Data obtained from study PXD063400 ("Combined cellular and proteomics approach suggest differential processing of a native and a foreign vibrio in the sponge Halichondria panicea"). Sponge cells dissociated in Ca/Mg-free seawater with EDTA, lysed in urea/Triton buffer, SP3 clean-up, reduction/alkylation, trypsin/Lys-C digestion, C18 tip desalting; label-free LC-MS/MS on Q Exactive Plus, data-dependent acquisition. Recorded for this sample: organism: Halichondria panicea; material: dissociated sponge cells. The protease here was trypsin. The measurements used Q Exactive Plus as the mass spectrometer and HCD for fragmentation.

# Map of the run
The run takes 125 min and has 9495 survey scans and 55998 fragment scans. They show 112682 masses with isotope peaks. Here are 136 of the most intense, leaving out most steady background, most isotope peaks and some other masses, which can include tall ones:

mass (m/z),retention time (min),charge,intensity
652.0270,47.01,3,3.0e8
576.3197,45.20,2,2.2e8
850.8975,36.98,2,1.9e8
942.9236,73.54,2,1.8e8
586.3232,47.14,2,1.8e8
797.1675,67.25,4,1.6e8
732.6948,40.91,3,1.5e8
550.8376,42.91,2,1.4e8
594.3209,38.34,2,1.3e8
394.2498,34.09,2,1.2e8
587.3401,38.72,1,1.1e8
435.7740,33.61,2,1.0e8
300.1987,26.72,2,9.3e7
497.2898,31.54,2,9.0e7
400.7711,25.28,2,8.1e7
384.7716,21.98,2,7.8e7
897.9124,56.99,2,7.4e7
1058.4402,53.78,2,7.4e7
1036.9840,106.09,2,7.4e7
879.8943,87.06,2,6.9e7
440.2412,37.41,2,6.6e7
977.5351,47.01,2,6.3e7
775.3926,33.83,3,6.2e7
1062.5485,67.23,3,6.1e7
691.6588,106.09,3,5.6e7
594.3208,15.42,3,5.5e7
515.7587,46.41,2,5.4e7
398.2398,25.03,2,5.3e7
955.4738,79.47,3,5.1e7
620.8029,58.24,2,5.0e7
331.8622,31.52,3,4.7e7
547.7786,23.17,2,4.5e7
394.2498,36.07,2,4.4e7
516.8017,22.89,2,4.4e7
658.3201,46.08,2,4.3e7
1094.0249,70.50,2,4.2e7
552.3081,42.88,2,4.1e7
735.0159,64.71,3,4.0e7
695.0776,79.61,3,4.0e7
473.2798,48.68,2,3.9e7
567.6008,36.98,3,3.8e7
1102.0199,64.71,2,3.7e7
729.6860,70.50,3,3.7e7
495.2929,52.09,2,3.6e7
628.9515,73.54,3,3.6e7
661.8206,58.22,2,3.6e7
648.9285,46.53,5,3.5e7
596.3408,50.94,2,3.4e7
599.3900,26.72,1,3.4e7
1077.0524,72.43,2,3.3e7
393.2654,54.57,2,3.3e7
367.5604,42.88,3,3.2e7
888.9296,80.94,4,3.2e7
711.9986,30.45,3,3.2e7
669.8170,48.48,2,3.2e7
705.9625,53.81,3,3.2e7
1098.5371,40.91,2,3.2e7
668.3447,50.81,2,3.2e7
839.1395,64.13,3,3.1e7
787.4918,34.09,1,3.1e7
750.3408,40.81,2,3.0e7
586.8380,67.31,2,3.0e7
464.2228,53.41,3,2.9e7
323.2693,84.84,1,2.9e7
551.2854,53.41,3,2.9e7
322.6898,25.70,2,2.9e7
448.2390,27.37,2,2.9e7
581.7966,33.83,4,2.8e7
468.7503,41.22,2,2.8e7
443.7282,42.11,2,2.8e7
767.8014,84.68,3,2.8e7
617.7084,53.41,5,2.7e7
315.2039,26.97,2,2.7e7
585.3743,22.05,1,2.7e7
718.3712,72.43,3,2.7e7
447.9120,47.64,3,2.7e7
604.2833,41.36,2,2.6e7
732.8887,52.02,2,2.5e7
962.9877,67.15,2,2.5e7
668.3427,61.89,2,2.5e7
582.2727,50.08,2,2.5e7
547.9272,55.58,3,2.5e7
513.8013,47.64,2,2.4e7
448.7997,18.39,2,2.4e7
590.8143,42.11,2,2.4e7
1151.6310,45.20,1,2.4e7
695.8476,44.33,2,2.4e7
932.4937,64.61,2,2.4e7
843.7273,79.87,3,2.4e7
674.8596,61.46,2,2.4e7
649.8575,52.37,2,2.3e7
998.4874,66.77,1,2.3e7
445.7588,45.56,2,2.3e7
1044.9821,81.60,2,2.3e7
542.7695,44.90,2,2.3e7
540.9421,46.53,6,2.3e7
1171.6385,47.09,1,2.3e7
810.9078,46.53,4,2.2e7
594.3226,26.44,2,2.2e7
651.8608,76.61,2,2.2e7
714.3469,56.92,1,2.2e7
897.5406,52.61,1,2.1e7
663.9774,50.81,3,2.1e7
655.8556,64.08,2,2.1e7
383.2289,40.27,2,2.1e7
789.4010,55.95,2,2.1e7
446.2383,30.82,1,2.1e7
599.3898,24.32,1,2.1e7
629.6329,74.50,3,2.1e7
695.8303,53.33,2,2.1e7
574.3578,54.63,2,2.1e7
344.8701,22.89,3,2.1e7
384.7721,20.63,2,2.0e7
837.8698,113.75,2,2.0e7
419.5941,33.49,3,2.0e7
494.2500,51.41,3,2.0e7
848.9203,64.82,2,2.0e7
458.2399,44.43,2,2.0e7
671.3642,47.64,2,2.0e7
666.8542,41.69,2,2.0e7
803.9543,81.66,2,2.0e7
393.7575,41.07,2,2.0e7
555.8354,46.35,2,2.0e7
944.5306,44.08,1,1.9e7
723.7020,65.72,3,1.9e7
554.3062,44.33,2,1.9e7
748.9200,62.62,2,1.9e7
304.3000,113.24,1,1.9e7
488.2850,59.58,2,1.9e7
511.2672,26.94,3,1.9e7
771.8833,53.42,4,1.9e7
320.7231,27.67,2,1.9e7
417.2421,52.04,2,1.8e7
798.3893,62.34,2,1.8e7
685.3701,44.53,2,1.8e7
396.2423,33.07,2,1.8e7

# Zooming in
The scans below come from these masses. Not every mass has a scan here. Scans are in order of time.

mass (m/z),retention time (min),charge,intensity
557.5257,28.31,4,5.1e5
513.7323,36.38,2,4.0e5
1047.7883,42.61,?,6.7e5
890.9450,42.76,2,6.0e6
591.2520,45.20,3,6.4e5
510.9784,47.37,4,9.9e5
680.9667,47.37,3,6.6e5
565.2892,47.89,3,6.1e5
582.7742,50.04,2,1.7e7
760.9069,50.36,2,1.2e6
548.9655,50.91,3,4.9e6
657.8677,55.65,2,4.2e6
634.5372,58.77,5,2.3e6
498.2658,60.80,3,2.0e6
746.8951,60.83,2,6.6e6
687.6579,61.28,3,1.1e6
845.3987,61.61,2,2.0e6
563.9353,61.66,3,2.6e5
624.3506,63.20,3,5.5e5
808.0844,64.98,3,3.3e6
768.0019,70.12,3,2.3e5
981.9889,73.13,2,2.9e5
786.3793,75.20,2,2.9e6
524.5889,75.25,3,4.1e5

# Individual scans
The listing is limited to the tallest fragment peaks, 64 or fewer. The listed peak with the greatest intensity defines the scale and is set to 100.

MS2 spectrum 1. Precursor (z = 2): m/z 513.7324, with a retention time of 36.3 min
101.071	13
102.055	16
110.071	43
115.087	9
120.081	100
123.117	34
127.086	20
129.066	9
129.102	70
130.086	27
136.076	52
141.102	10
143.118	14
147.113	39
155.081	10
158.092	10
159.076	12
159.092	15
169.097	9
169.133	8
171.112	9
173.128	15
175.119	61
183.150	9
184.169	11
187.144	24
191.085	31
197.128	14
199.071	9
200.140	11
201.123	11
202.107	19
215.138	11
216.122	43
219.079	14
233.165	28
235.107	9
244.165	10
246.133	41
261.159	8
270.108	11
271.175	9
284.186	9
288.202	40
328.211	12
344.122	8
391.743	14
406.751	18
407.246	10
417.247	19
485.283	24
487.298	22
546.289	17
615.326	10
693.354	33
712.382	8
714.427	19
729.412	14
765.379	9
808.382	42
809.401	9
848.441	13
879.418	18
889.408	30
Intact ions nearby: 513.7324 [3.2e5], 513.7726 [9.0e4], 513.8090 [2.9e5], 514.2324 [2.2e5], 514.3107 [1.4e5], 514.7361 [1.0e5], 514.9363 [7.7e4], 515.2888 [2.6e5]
Fragment ions: y1+ = 175.119 | y2+ = 288.202 | y3+ = 417.247 | y4+ = 546.289 | y5+ = 693.354 | y6+ = 808.382 | y7+ = 879.418 | b2+ = 219.079 | y1-NH3+ = 158.092 | y2-NH3+ = 271.175 | b2-CH4SO+ = 155.081 | b3-CH4SO+ = 270.108 | a2+ = 191.085 | immonium E = 102.055 | immonium F = 120.081
ID: M[+15.9949]ADFEELR
Reliability: 99%

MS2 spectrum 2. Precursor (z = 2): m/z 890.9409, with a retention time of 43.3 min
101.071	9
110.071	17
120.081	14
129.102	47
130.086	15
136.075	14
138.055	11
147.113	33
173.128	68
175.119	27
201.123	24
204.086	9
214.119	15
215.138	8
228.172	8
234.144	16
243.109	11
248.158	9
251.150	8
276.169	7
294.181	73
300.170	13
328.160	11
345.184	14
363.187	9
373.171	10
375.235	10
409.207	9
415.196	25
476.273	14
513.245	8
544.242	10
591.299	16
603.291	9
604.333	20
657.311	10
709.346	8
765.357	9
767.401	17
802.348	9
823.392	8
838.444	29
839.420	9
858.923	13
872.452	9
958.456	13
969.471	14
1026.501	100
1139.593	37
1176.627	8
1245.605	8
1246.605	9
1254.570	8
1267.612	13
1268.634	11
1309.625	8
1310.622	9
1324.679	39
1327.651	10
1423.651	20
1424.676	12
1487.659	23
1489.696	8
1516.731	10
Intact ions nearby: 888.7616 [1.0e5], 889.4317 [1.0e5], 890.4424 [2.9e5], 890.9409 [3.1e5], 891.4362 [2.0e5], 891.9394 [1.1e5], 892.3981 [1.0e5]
Fragment ions: y1+ = 147.113 | y2+ = 294.181 | y3+ = 409.207 | y7+ = 823.392 | y11+ = 1309.625 | b2+ = 201.123 | b4+ = 373.171 | b8+ = 802.348 | b9+ = 958.456 | b14+ = 1487.659 | y1-H2O+ = 129.102 | y1-NH3+ = 130.086 | y2-H2O+ = 276.169 | y14-CH4SO+ = 1516.731 | a2+ = 173.128 | parent-CH4SO++ = 858.923 | immonium F = 120.081 | y11+ iso1 = 1310.622
ID: TVGDVNTDRPGM[+15.9949]LDFK
Reliability: 55%
Could also be: TVGDVNTDRP[+15.9949]GMLDFK, 35%
These differ only in where the modification sits.

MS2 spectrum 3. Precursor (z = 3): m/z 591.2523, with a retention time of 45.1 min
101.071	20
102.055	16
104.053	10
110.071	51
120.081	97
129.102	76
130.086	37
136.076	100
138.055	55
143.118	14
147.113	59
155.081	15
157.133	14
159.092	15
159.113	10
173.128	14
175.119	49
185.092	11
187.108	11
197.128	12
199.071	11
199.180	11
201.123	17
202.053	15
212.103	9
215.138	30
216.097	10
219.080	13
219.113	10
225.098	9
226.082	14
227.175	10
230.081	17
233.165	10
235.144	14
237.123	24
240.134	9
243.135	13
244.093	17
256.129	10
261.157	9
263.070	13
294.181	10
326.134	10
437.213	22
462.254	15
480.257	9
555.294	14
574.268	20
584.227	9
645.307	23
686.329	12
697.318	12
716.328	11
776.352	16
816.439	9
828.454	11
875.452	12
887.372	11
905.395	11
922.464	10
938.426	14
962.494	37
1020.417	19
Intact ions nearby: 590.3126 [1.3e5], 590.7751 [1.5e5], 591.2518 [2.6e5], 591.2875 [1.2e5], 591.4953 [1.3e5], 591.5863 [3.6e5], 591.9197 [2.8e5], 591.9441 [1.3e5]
Fragment ions: y1+ = 175.119 | y3+ = 437.213 | y3++ = 219.113 | y4+ = 574.268 | y5+ = 645.307 | y6+ = 776.352 | y7+ = 905.395 | y8+ = 1020.417 | y9++ = 584.227 | b2+ = 244.093 | y7-H2O+ = 887.372 | b2-H2O+ = 226.082 | b3-NH3+ = 326.134 | a1+ = 101.071 | a2+ = 216.097 | immonium E = 102.055 | immonium M = 104.053 | immonium H = 110.071 | immonium F = 120.081 | immonium Y = 136.076
ID: QDVVYM[+15.9949]DEMAHFDR
Reliability: 99%

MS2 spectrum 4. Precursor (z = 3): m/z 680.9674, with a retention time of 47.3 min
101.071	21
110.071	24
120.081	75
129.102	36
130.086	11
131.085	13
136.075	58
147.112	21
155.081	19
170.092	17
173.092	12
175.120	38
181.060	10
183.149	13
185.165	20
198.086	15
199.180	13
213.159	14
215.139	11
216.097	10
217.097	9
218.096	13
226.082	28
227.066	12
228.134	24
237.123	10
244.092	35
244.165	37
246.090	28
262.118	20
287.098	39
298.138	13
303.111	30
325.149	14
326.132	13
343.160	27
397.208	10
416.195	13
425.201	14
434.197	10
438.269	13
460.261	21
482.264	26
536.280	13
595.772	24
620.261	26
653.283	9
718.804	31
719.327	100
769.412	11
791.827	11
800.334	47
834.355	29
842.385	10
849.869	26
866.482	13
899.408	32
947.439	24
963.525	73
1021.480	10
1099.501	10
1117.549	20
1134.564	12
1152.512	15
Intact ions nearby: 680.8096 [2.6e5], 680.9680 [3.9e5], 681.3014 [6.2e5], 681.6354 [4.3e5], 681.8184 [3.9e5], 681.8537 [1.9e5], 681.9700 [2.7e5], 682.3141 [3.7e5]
Relative to scan 3, the neutral mass is about 269.15 Da heavier. Recurring here: that scan's b2+ and y1+. Shifted by that mass, divided by the ion's charge: scan 3's y9++ to 718.804 (y11++ here).
Fragment ions: y1+ = 175.120 | y3+ = 460.261 | y9++ = 595.772 | y10++ = 653.283 | y11++ = 718.804 | y12++ = 800.334 | y13++ = 849.869 | y14++ = 899.408 | b2+ = 244.092 | b3+ = 343.160 | y6-NH3+ = 842.385 | y12-NH3++ = 791.827 | b2-H2O+ = 226.082 | b2-NH3+ = 227.066 | b3-H2O+ = 325.149 | b3-NH3+ = 326.132 | b4-NH3+ = 425.201 | a1+ = 101.071 | a2+ = 216.097 | immonium H = 110.071 | immonium F = 120.081 | immonium Y = 136.075
ID: QDVVYMDEMAHFDRER
Reliability: 99%

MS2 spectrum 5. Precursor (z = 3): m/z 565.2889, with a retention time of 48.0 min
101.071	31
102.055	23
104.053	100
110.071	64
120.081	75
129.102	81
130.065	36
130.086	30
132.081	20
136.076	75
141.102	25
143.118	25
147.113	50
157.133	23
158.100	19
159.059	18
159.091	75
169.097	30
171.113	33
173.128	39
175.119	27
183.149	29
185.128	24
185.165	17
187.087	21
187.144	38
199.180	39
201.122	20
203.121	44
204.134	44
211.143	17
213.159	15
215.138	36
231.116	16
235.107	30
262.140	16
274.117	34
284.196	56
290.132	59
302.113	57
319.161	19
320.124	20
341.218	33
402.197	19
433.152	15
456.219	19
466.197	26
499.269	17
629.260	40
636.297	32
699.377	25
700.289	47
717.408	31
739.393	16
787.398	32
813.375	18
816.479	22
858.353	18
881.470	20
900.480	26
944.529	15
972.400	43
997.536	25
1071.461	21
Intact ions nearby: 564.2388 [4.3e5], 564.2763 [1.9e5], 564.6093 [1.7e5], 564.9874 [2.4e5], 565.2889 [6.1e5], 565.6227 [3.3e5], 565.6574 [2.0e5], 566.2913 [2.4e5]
Fragment ions: y1+ = 147.113 | y2+ = 262.140 | y4+ = 466.197 | y5+ = 629.260 | y6+ = 700.289 | y7+ = 813.375 | b3+ = 341.218 | b7+ = 739.393 | b9+ = 881.470 | y1-H2O+ = 129.102 | y1-NH3+ = 130.086 | y4-CH4SO+ = 402.197 | y6-CH4SO+ = 636.297 | a2+ = 199.180 | immonium E = 102.055 | immonium M = 104.053 | immonium Y = 136.076
ID: IINEPTAAAIAYGM[+15.9949]DK
Reliability: 99%

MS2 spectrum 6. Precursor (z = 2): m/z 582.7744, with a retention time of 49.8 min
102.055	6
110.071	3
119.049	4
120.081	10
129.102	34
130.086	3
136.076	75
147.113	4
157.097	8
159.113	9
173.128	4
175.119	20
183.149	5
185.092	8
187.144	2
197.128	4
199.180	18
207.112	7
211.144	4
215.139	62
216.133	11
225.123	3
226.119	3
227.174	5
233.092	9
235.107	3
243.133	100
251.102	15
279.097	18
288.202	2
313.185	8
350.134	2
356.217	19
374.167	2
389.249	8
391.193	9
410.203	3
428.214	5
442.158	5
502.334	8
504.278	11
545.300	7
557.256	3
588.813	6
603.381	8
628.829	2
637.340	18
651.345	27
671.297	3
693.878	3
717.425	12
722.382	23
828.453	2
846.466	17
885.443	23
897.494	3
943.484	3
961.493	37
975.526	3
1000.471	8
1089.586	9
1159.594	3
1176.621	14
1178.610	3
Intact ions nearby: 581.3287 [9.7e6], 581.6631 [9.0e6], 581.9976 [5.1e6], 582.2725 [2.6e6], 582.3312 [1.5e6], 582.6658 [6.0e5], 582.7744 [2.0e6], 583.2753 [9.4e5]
Fragment ions: y1+ = 147.113 | y4+ = 504.278 | y6+ = 722.382 | y7+ = 885.443 | y8+ = 1000.471 | b2+ = 279.097 | b3+ = 442.158 | y1-H2O+ = 129.102 | y1-NH3+ = 130.086 | a2+ = 251.102 | immonium F = 120.081 | immonium Y = 136.076
ID: YDYFAQQTK picked at isotope +1
Reliability: 95%

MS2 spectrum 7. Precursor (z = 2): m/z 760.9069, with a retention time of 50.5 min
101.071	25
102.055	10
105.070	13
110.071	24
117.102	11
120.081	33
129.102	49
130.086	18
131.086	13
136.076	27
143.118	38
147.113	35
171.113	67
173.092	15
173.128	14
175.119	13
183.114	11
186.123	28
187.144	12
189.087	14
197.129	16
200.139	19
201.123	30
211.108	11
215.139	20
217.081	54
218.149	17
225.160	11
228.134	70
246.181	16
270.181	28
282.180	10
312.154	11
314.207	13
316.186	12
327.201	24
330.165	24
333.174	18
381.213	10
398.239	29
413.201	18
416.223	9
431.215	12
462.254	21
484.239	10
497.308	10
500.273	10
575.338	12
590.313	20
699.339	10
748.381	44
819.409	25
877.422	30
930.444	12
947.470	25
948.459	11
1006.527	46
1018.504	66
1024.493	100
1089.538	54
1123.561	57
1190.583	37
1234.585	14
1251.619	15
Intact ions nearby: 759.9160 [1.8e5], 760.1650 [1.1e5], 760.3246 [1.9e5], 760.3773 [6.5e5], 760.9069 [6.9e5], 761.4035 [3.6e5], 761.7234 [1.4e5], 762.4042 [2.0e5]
Fragment ions: y1+ = 147.113 | y2+ = 218.149 | y3+ = 333.174 | y6+ = 590.313 | y8+ = 748.381 | y9+ = 877.422 | y10+ = 1024.493 | y11+ = 1123.561 | y12+ = 1251.619 | b2+ = 171.113 | b3+ = 270.181 | b4+ = 398.239 | b5+ = 497.308 | y1-H2O+ = 129.102 | y1-NH3+ = 130.086 | y2-H2O+ = 200.139 | y2-NH3+ = 201.123 | y12-NH3+ = 1234.585 | b4-NH3+ = 381.213 | a2+ = 143.118 | int(TS) = 189.087 | int(VQ) = 228.134 | int(VVQ) = 327.201 | immonium Q = 101.071 | immonium E = 102.055 | immonium F = 120.081
ID: AVVQVFEGTSGIDAK
Reliability: 85%

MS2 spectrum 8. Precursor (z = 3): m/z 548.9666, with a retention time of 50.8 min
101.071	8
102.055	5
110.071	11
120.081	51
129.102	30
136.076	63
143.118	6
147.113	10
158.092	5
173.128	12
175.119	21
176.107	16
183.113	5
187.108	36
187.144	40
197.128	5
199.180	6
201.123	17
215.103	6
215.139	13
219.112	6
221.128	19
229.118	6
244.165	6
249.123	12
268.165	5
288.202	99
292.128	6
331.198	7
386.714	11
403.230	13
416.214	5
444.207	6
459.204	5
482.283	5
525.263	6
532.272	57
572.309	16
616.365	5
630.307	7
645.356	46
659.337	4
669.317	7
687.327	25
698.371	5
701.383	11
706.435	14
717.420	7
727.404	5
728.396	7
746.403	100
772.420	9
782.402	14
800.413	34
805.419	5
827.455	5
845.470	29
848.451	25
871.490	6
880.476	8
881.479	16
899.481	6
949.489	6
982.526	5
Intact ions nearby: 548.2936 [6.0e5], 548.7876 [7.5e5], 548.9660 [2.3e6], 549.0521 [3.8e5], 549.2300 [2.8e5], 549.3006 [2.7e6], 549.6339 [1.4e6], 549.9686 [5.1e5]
Fragment ions: y1+ = 175.119 | y2+ = 288.202 | y3+ = 403.230 | y4+ = 532.272 | y5+ = 645.356 | y6+ = 746.403 | y7+ = 845.470 | b2+ = 229.118 | b6+ = 630.307 | b7+ = 687.327 | b8+ = 800.413 | b9+ = 899.481 | y1-NH3+ = 158.092 | y6-H2O+ = 728.396 | y7-H2O+ = 827.455 | b7-H2O+ = 669.317 | b8-H2O+ = 782.402 | b9-H2O+ = 881.479 | b10-H2O+ = 982.526 | a2+ = 201.123 | a7+ = 659.337 | a8+ = 772.420 | a9+ = 871.490 | int(TI-CO) = 187.144 | int(TI-H2O) = 197.128 | int(TI) = 215.139 | int(TIED) = 459.204 | immonium E = 102.055
ID: LDKTGDGIVTIEDLR
Reliability: 65%
Could also be: LDKTGDGVITIEDLR, 10%
The order of two neighbouring residues is in doubt.

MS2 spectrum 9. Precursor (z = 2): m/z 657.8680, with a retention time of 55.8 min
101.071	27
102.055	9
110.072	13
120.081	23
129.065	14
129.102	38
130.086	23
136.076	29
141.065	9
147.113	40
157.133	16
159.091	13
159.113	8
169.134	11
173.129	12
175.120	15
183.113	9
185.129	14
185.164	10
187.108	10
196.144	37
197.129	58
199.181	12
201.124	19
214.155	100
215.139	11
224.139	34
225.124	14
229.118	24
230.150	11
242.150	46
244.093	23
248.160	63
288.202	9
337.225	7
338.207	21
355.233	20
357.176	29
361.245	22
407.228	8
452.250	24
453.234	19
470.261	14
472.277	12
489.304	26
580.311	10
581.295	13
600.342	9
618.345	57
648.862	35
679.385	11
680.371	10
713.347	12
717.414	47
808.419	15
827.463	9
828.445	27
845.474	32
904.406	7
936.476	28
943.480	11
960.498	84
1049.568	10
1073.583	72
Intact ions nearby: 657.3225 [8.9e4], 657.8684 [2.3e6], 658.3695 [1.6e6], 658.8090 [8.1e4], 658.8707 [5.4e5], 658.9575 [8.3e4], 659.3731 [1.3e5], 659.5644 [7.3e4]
Fragment ions: y6+ = 618.345 | y7+ = 717.414 | y8+ = 845.474 | y9+ = 960.498 | y10+ = 1073.583 | b2+ = 242.150 | b3+ = 355.233 | b4+ = 470.261 | y2-H2O+ = 201.124 | y8-H2O+ = 827.463 | y8-NH3+ = 828.445 | y9-NH3+ = 943.480 | b2-H2O+ = 224.139 | b2-NH3+ = 225.124 | b3-H2O+ = 337.225 | b3-NH3+ = 338.207 | b4-H2O+ = 452.250 | b4-NH3+ = 453.234 | b5-H2O+ = 580.311 | b5-NH3+ = 581.295 | a1+ = 101.071 | a2+ = 214.155 | parent-H2O++ = 648.862 | int(AL-CO) = 157.133 | int(AL) = 185.129 | int(ID) = 229.118 | int(DQ) = 244.093 | int(IDQ) = 357.176
ID: QLIDQVVQTALS
Reliability: 85%

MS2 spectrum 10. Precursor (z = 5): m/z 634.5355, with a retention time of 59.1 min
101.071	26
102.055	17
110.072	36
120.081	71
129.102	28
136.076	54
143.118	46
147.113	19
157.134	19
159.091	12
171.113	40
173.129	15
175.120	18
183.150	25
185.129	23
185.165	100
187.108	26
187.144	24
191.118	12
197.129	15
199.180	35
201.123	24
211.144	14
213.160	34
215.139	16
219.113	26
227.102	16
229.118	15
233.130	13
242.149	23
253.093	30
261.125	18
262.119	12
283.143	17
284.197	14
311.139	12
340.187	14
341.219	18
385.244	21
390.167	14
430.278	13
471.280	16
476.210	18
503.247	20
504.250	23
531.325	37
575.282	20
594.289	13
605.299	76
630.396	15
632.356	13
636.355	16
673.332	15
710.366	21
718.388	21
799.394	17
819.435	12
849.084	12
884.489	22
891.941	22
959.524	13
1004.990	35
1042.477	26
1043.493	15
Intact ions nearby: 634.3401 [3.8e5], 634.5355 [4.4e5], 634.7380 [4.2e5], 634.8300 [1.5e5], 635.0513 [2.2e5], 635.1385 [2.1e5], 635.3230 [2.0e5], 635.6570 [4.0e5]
Fragment ions: nothing assigned
ID: no reliable match

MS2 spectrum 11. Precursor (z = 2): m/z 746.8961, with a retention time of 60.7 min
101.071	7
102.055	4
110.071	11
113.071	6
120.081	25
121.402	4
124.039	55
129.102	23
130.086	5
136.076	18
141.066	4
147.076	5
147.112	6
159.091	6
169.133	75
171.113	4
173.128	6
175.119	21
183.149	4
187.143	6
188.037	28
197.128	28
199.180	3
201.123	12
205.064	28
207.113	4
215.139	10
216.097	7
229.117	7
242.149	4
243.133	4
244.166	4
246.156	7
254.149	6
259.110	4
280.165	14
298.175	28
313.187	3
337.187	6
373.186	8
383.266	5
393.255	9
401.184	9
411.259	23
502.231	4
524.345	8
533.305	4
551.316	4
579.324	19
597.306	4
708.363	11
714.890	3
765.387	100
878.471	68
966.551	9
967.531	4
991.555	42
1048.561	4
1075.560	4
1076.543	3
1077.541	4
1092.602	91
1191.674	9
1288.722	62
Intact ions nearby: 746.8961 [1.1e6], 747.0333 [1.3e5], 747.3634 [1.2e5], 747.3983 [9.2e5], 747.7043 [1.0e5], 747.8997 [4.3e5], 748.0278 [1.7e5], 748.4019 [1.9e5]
Fragment ions: y1+ = 147.112 | y5+ = 708.363 | y6+ = 765.387 | y7+ = 878.471 | y8+ = 991.555 | y9+ = 1092.602 | y1-H2O+ = 129.102 | y1-NH3+ = 130.086 | b2-H2O+ = 141.066 | immonium E = 102.055 | immonium F = 120.081
ID: SAAGNTILGREEFK
Reliability: 85%
Could also be: SAAGNTILGEREFK, 5%
The order of two neighbouring residues is in doubt.

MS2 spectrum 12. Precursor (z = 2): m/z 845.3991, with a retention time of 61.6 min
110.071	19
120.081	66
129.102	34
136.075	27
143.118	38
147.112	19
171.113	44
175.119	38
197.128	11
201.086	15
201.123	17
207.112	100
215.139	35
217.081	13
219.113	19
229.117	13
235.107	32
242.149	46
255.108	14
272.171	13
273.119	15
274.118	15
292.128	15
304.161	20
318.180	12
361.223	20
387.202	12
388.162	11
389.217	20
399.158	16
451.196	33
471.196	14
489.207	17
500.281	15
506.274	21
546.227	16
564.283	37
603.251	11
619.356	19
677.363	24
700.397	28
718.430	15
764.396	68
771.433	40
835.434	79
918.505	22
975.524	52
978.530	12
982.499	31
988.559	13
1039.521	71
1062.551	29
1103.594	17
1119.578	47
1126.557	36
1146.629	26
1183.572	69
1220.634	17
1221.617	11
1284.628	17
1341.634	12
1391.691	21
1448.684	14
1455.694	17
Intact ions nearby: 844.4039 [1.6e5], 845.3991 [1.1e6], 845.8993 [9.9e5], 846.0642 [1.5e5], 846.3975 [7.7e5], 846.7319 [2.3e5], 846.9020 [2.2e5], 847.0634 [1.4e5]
Fragment ions: y1+ = 175.119 | y2+ = 304.161 | y7+ = 835.434 | y8+ = 982.499 | y9+ = 1039.521 | y10+ = 1126.557 | y11+ = 1183.572 | y12+ = 1284.628 | y13+ = 1341.634 | y15+ = 1455.694 | b2+ = 235.107 | b3+ = 292.128 | b3-H2O+ = 274.118 | b5-H2O+ = 388.162 | b6-H2O+ = 489.207 | b7-H2O+ = 546.227 | a2+ = 207.112 | int(GGGT) = 273.119 | immonium F = 120.081
ID: SFGGGTGSGFSSLLMER
Reliability: 99%

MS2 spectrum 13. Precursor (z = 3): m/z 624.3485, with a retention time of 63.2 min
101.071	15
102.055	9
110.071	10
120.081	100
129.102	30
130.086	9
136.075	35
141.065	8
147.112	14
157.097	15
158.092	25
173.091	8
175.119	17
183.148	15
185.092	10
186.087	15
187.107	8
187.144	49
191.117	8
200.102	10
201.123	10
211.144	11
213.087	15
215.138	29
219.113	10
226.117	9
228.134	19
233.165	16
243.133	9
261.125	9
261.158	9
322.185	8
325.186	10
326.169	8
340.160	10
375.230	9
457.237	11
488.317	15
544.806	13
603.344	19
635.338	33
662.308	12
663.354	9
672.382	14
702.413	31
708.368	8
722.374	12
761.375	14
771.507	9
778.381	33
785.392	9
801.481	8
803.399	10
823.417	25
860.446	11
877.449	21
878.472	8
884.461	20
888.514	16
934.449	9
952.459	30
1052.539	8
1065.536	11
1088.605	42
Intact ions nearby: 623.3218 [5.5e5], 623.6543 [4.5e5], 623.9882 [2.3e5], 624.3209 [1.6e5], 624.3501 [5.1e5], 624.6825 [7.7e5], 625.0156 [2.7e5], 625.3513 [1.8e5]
Fragment ions: y1+ = 175.119 | y3+ = 375.230 | y4+ = 488.317 | y5+ = 603.344 | y6+ = 702.413 | y7+ = 801.481 | y8+ = 888.514 | b2+ = 219.113 | b6+ = 672.382 | b8+ = 884.461 | y1-NH3+ = 158.092 | a2+ = 191.117 | immonium F = 120.081
ID: AFRVPTPDVSVVDLTVR
Reliability: 99%

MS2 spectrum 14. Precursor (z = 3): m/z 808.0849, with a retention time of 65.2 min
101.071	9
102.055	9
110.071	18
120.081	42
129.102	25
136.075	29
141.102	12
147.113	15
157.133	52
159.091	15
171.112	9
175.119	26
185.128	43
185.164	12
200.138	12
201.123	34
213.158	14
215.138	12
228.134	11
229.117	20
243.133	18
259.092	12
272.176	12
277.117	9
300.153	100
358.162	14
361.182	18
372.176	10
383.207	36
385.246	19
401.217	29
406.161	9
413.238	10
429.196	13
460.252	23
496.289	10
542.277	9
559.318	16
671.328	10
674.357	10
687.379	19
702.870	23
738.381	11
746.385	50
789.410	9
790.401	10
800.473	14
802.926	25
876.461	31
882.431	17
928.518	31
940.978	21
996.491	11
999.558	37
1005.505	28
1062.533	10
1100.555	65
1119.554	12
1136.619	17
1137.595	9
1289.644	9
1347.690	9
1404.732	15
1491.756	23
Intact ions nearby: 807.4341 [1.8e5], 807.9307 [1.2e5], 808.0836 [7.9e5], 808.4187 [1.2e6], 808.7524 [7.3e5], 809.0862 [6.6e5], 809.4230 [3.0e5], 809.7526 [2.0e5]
Fragment ions: nothing assigned
ID: no reliable match

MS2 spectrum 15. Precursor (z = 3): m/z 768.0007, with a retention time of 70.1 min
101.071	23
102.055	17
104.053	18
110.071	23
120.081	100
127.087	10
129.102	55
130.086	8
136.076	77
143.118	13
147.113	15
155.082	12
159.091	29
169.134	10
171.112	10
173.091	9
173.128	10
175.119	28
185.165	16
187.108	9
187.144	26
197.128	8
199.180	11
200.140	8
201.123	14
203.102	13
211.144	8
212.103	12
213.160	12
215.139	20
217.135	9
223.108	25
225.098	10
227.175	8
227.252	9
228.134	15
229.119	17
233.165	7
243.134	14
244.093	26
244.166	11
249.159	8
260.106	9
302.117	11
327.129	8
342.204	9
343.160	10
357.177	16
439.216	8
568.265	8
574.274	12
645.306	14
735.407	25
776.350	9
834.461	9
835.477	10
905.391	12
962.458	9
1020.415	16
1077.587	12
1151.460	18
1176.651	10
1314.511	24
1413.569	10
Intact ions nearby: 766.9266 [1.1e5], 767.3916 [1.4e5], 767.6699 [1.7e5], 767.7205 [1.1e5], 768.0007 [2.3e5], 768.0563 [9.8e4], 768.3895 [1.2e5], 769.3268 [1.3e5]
Fragment ions: y1+ = 175.119 | y4+ = 574.274 | y5+ = 645.306 | y6+ = 776.350 | y7+ = 905.391 | y8+ = 1020.415 | y9+ = 1151.460 | y10+ = 1314.511 | y11+ = 1413.569 | b2+ = 155.082 | b3+ = 302.117 | a2+ = 127.087 | int(QDV) = 343.160 | immonium Q = 101.071 | immonium E = 102.055 | immonium M = 104.053 | immonium H = 110.071 | immonium F = 120.081 | immonium Y = 136.076
ID: GPM[+15.9949]LMQDVVYMDEMAHFDR picked at isotope +1
Reliability: 85%
Could also be: GPMLM[+15.9949]QDVVYMDEMAHFDR picked at isotope +1, 10%
These differ only in where the modification sits.

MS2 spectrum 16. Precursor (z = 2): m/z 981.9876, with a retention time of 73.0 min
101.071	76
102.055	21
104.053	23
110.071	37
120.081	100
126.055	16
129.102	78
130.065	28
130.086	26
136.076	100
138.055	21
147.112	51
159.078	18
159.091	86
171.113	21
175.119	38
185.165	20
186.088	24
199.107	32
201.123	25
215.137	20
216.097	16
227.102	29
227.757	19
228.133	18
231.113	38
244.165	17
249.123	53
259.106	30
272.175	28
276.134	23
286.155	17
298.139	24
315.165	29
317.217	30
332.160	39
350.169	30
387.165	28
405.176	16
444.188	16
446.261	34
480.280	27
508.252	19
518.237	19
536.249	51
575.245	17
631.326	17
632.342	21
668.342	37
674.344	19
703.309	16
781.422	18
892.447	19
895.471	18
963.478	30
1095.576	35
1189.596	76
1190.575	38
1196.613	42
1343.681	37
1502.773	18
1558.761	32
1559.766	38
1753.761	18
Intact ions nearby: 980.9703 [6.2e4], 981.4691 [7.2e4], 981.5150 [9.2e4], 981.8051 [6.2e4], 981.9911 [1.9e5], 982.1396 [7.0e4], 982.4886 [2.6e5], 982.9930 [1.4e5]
Fragment ions: y1+ = 147.112 | y3+ = 317.217 | y6+ = 668.342 | y7+ = 781.422 | y8+ = 895.471 | y10+ = 1095.576 | y11+ = 1196.613 | y12+ = 1343.681 | b3+ = 405.176 | y1-H2O+ = 129.102 | y1-NH3+ = 130.086 | b2-H2O+ = 259.106 | b3-H2O+ = 387.165 | b4-H2O+ = 444.188 | a1+ = 102.055 | a2+ = 249.123 | int(GGT) = 216.097 | int(ISN) = 315.165 | int(TFT-H2O) = 332.160 | int(TFT) = 350.169 | immonium Q = 101.071 | immonium M = 104.053 | immonium F = 120.081
ID: EFQGGTFTISNLGM[+15.9949]FGIK
Reliability: 99%

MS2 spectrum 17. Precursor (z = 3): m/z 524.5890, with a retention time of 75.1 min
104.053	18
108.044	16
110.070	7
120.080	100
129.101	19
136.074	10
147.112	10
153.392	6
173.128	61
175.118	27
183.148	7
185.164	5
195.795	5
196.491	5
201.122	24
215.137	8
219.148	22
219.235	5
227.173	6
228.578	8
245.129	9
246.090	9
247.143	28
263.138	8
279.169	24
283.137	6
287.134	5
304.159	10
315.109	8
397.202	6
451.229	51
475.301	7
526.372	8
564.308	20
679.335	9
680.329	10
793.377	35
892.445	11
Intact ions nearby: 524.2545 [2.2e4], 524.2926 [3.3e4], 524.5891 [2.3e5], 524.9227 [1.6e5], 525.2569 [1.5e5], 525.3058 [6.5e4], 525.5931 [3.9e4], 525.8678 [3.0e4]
Fragment ions: y1+ = 175.118 | y2+ = 304.159 | y3+ = 451.229 | y4+ = 564.308 | y5+ = 679.335 | y6+ = 793.377 | y7+ = 892.445 | b2+ = 201.122 | y2-NH3+ = 287.134 | a2+ = 173.128 | int(FV-CO) = 219.148 | int(IM) = 245.129 | int(MN) = 246.090 | int(FV) = 247.143 | immonium M = 104.053 | immonium F = 120.080
ID: SIMNSFVNDIFER
Reliability: 99%

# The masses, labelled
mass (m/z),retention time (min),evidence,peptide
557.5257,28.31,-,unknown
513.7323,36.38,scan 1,M[+15.9949]ADFEELR
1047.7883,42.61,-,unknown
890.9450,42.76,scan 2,TVGDVNTDRPGM[+15.9949]LDFK (site uncertain)
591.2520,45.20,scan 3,QDVVYM[+15.9949]DEMAHFDR
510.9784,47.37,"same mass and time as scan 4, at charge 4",QDVVYMDEMAHFDRER
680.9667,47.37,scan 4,QDVVYMDEMAHFDRER
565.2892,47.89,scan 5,IINEPTAAAIAYGM[+15.9949]DK
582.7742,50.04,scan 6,YDYFAQQTK picked at isotope +1
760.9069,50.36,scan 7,AVVQVFEGTSGIDAK
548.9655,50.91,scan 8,LDKTGDGIVTIEDLR (uncertain)
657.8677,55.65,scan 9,QLIDQVVQTALS
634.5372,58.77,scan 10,unknown
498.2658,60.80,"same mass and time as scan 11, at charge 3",SAAGNTILGREEFK
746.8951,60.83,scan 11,SAAGNTILGREEFK
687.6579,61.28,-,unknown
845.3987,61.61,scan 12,SFGGGTGSGFSSLLMER
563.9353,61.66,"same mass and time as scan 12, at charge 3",SFGGGTGSGFSSLLMER
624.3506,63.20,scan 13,AFRVPTPDVSVVDLTVR
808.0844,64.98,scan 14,unknown
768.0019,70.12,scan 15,GPM[+15.9949]LMQDVVYMDEMAHFDR picked at isotope +1 (site uncertain)
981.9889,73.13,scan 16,EFQGGTFTISNLGM[+15.9949]FGIK
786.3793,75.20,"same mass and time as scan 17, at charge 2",SIMNSFVNDIFER
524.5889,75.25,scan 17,SIMNSFVNDIFER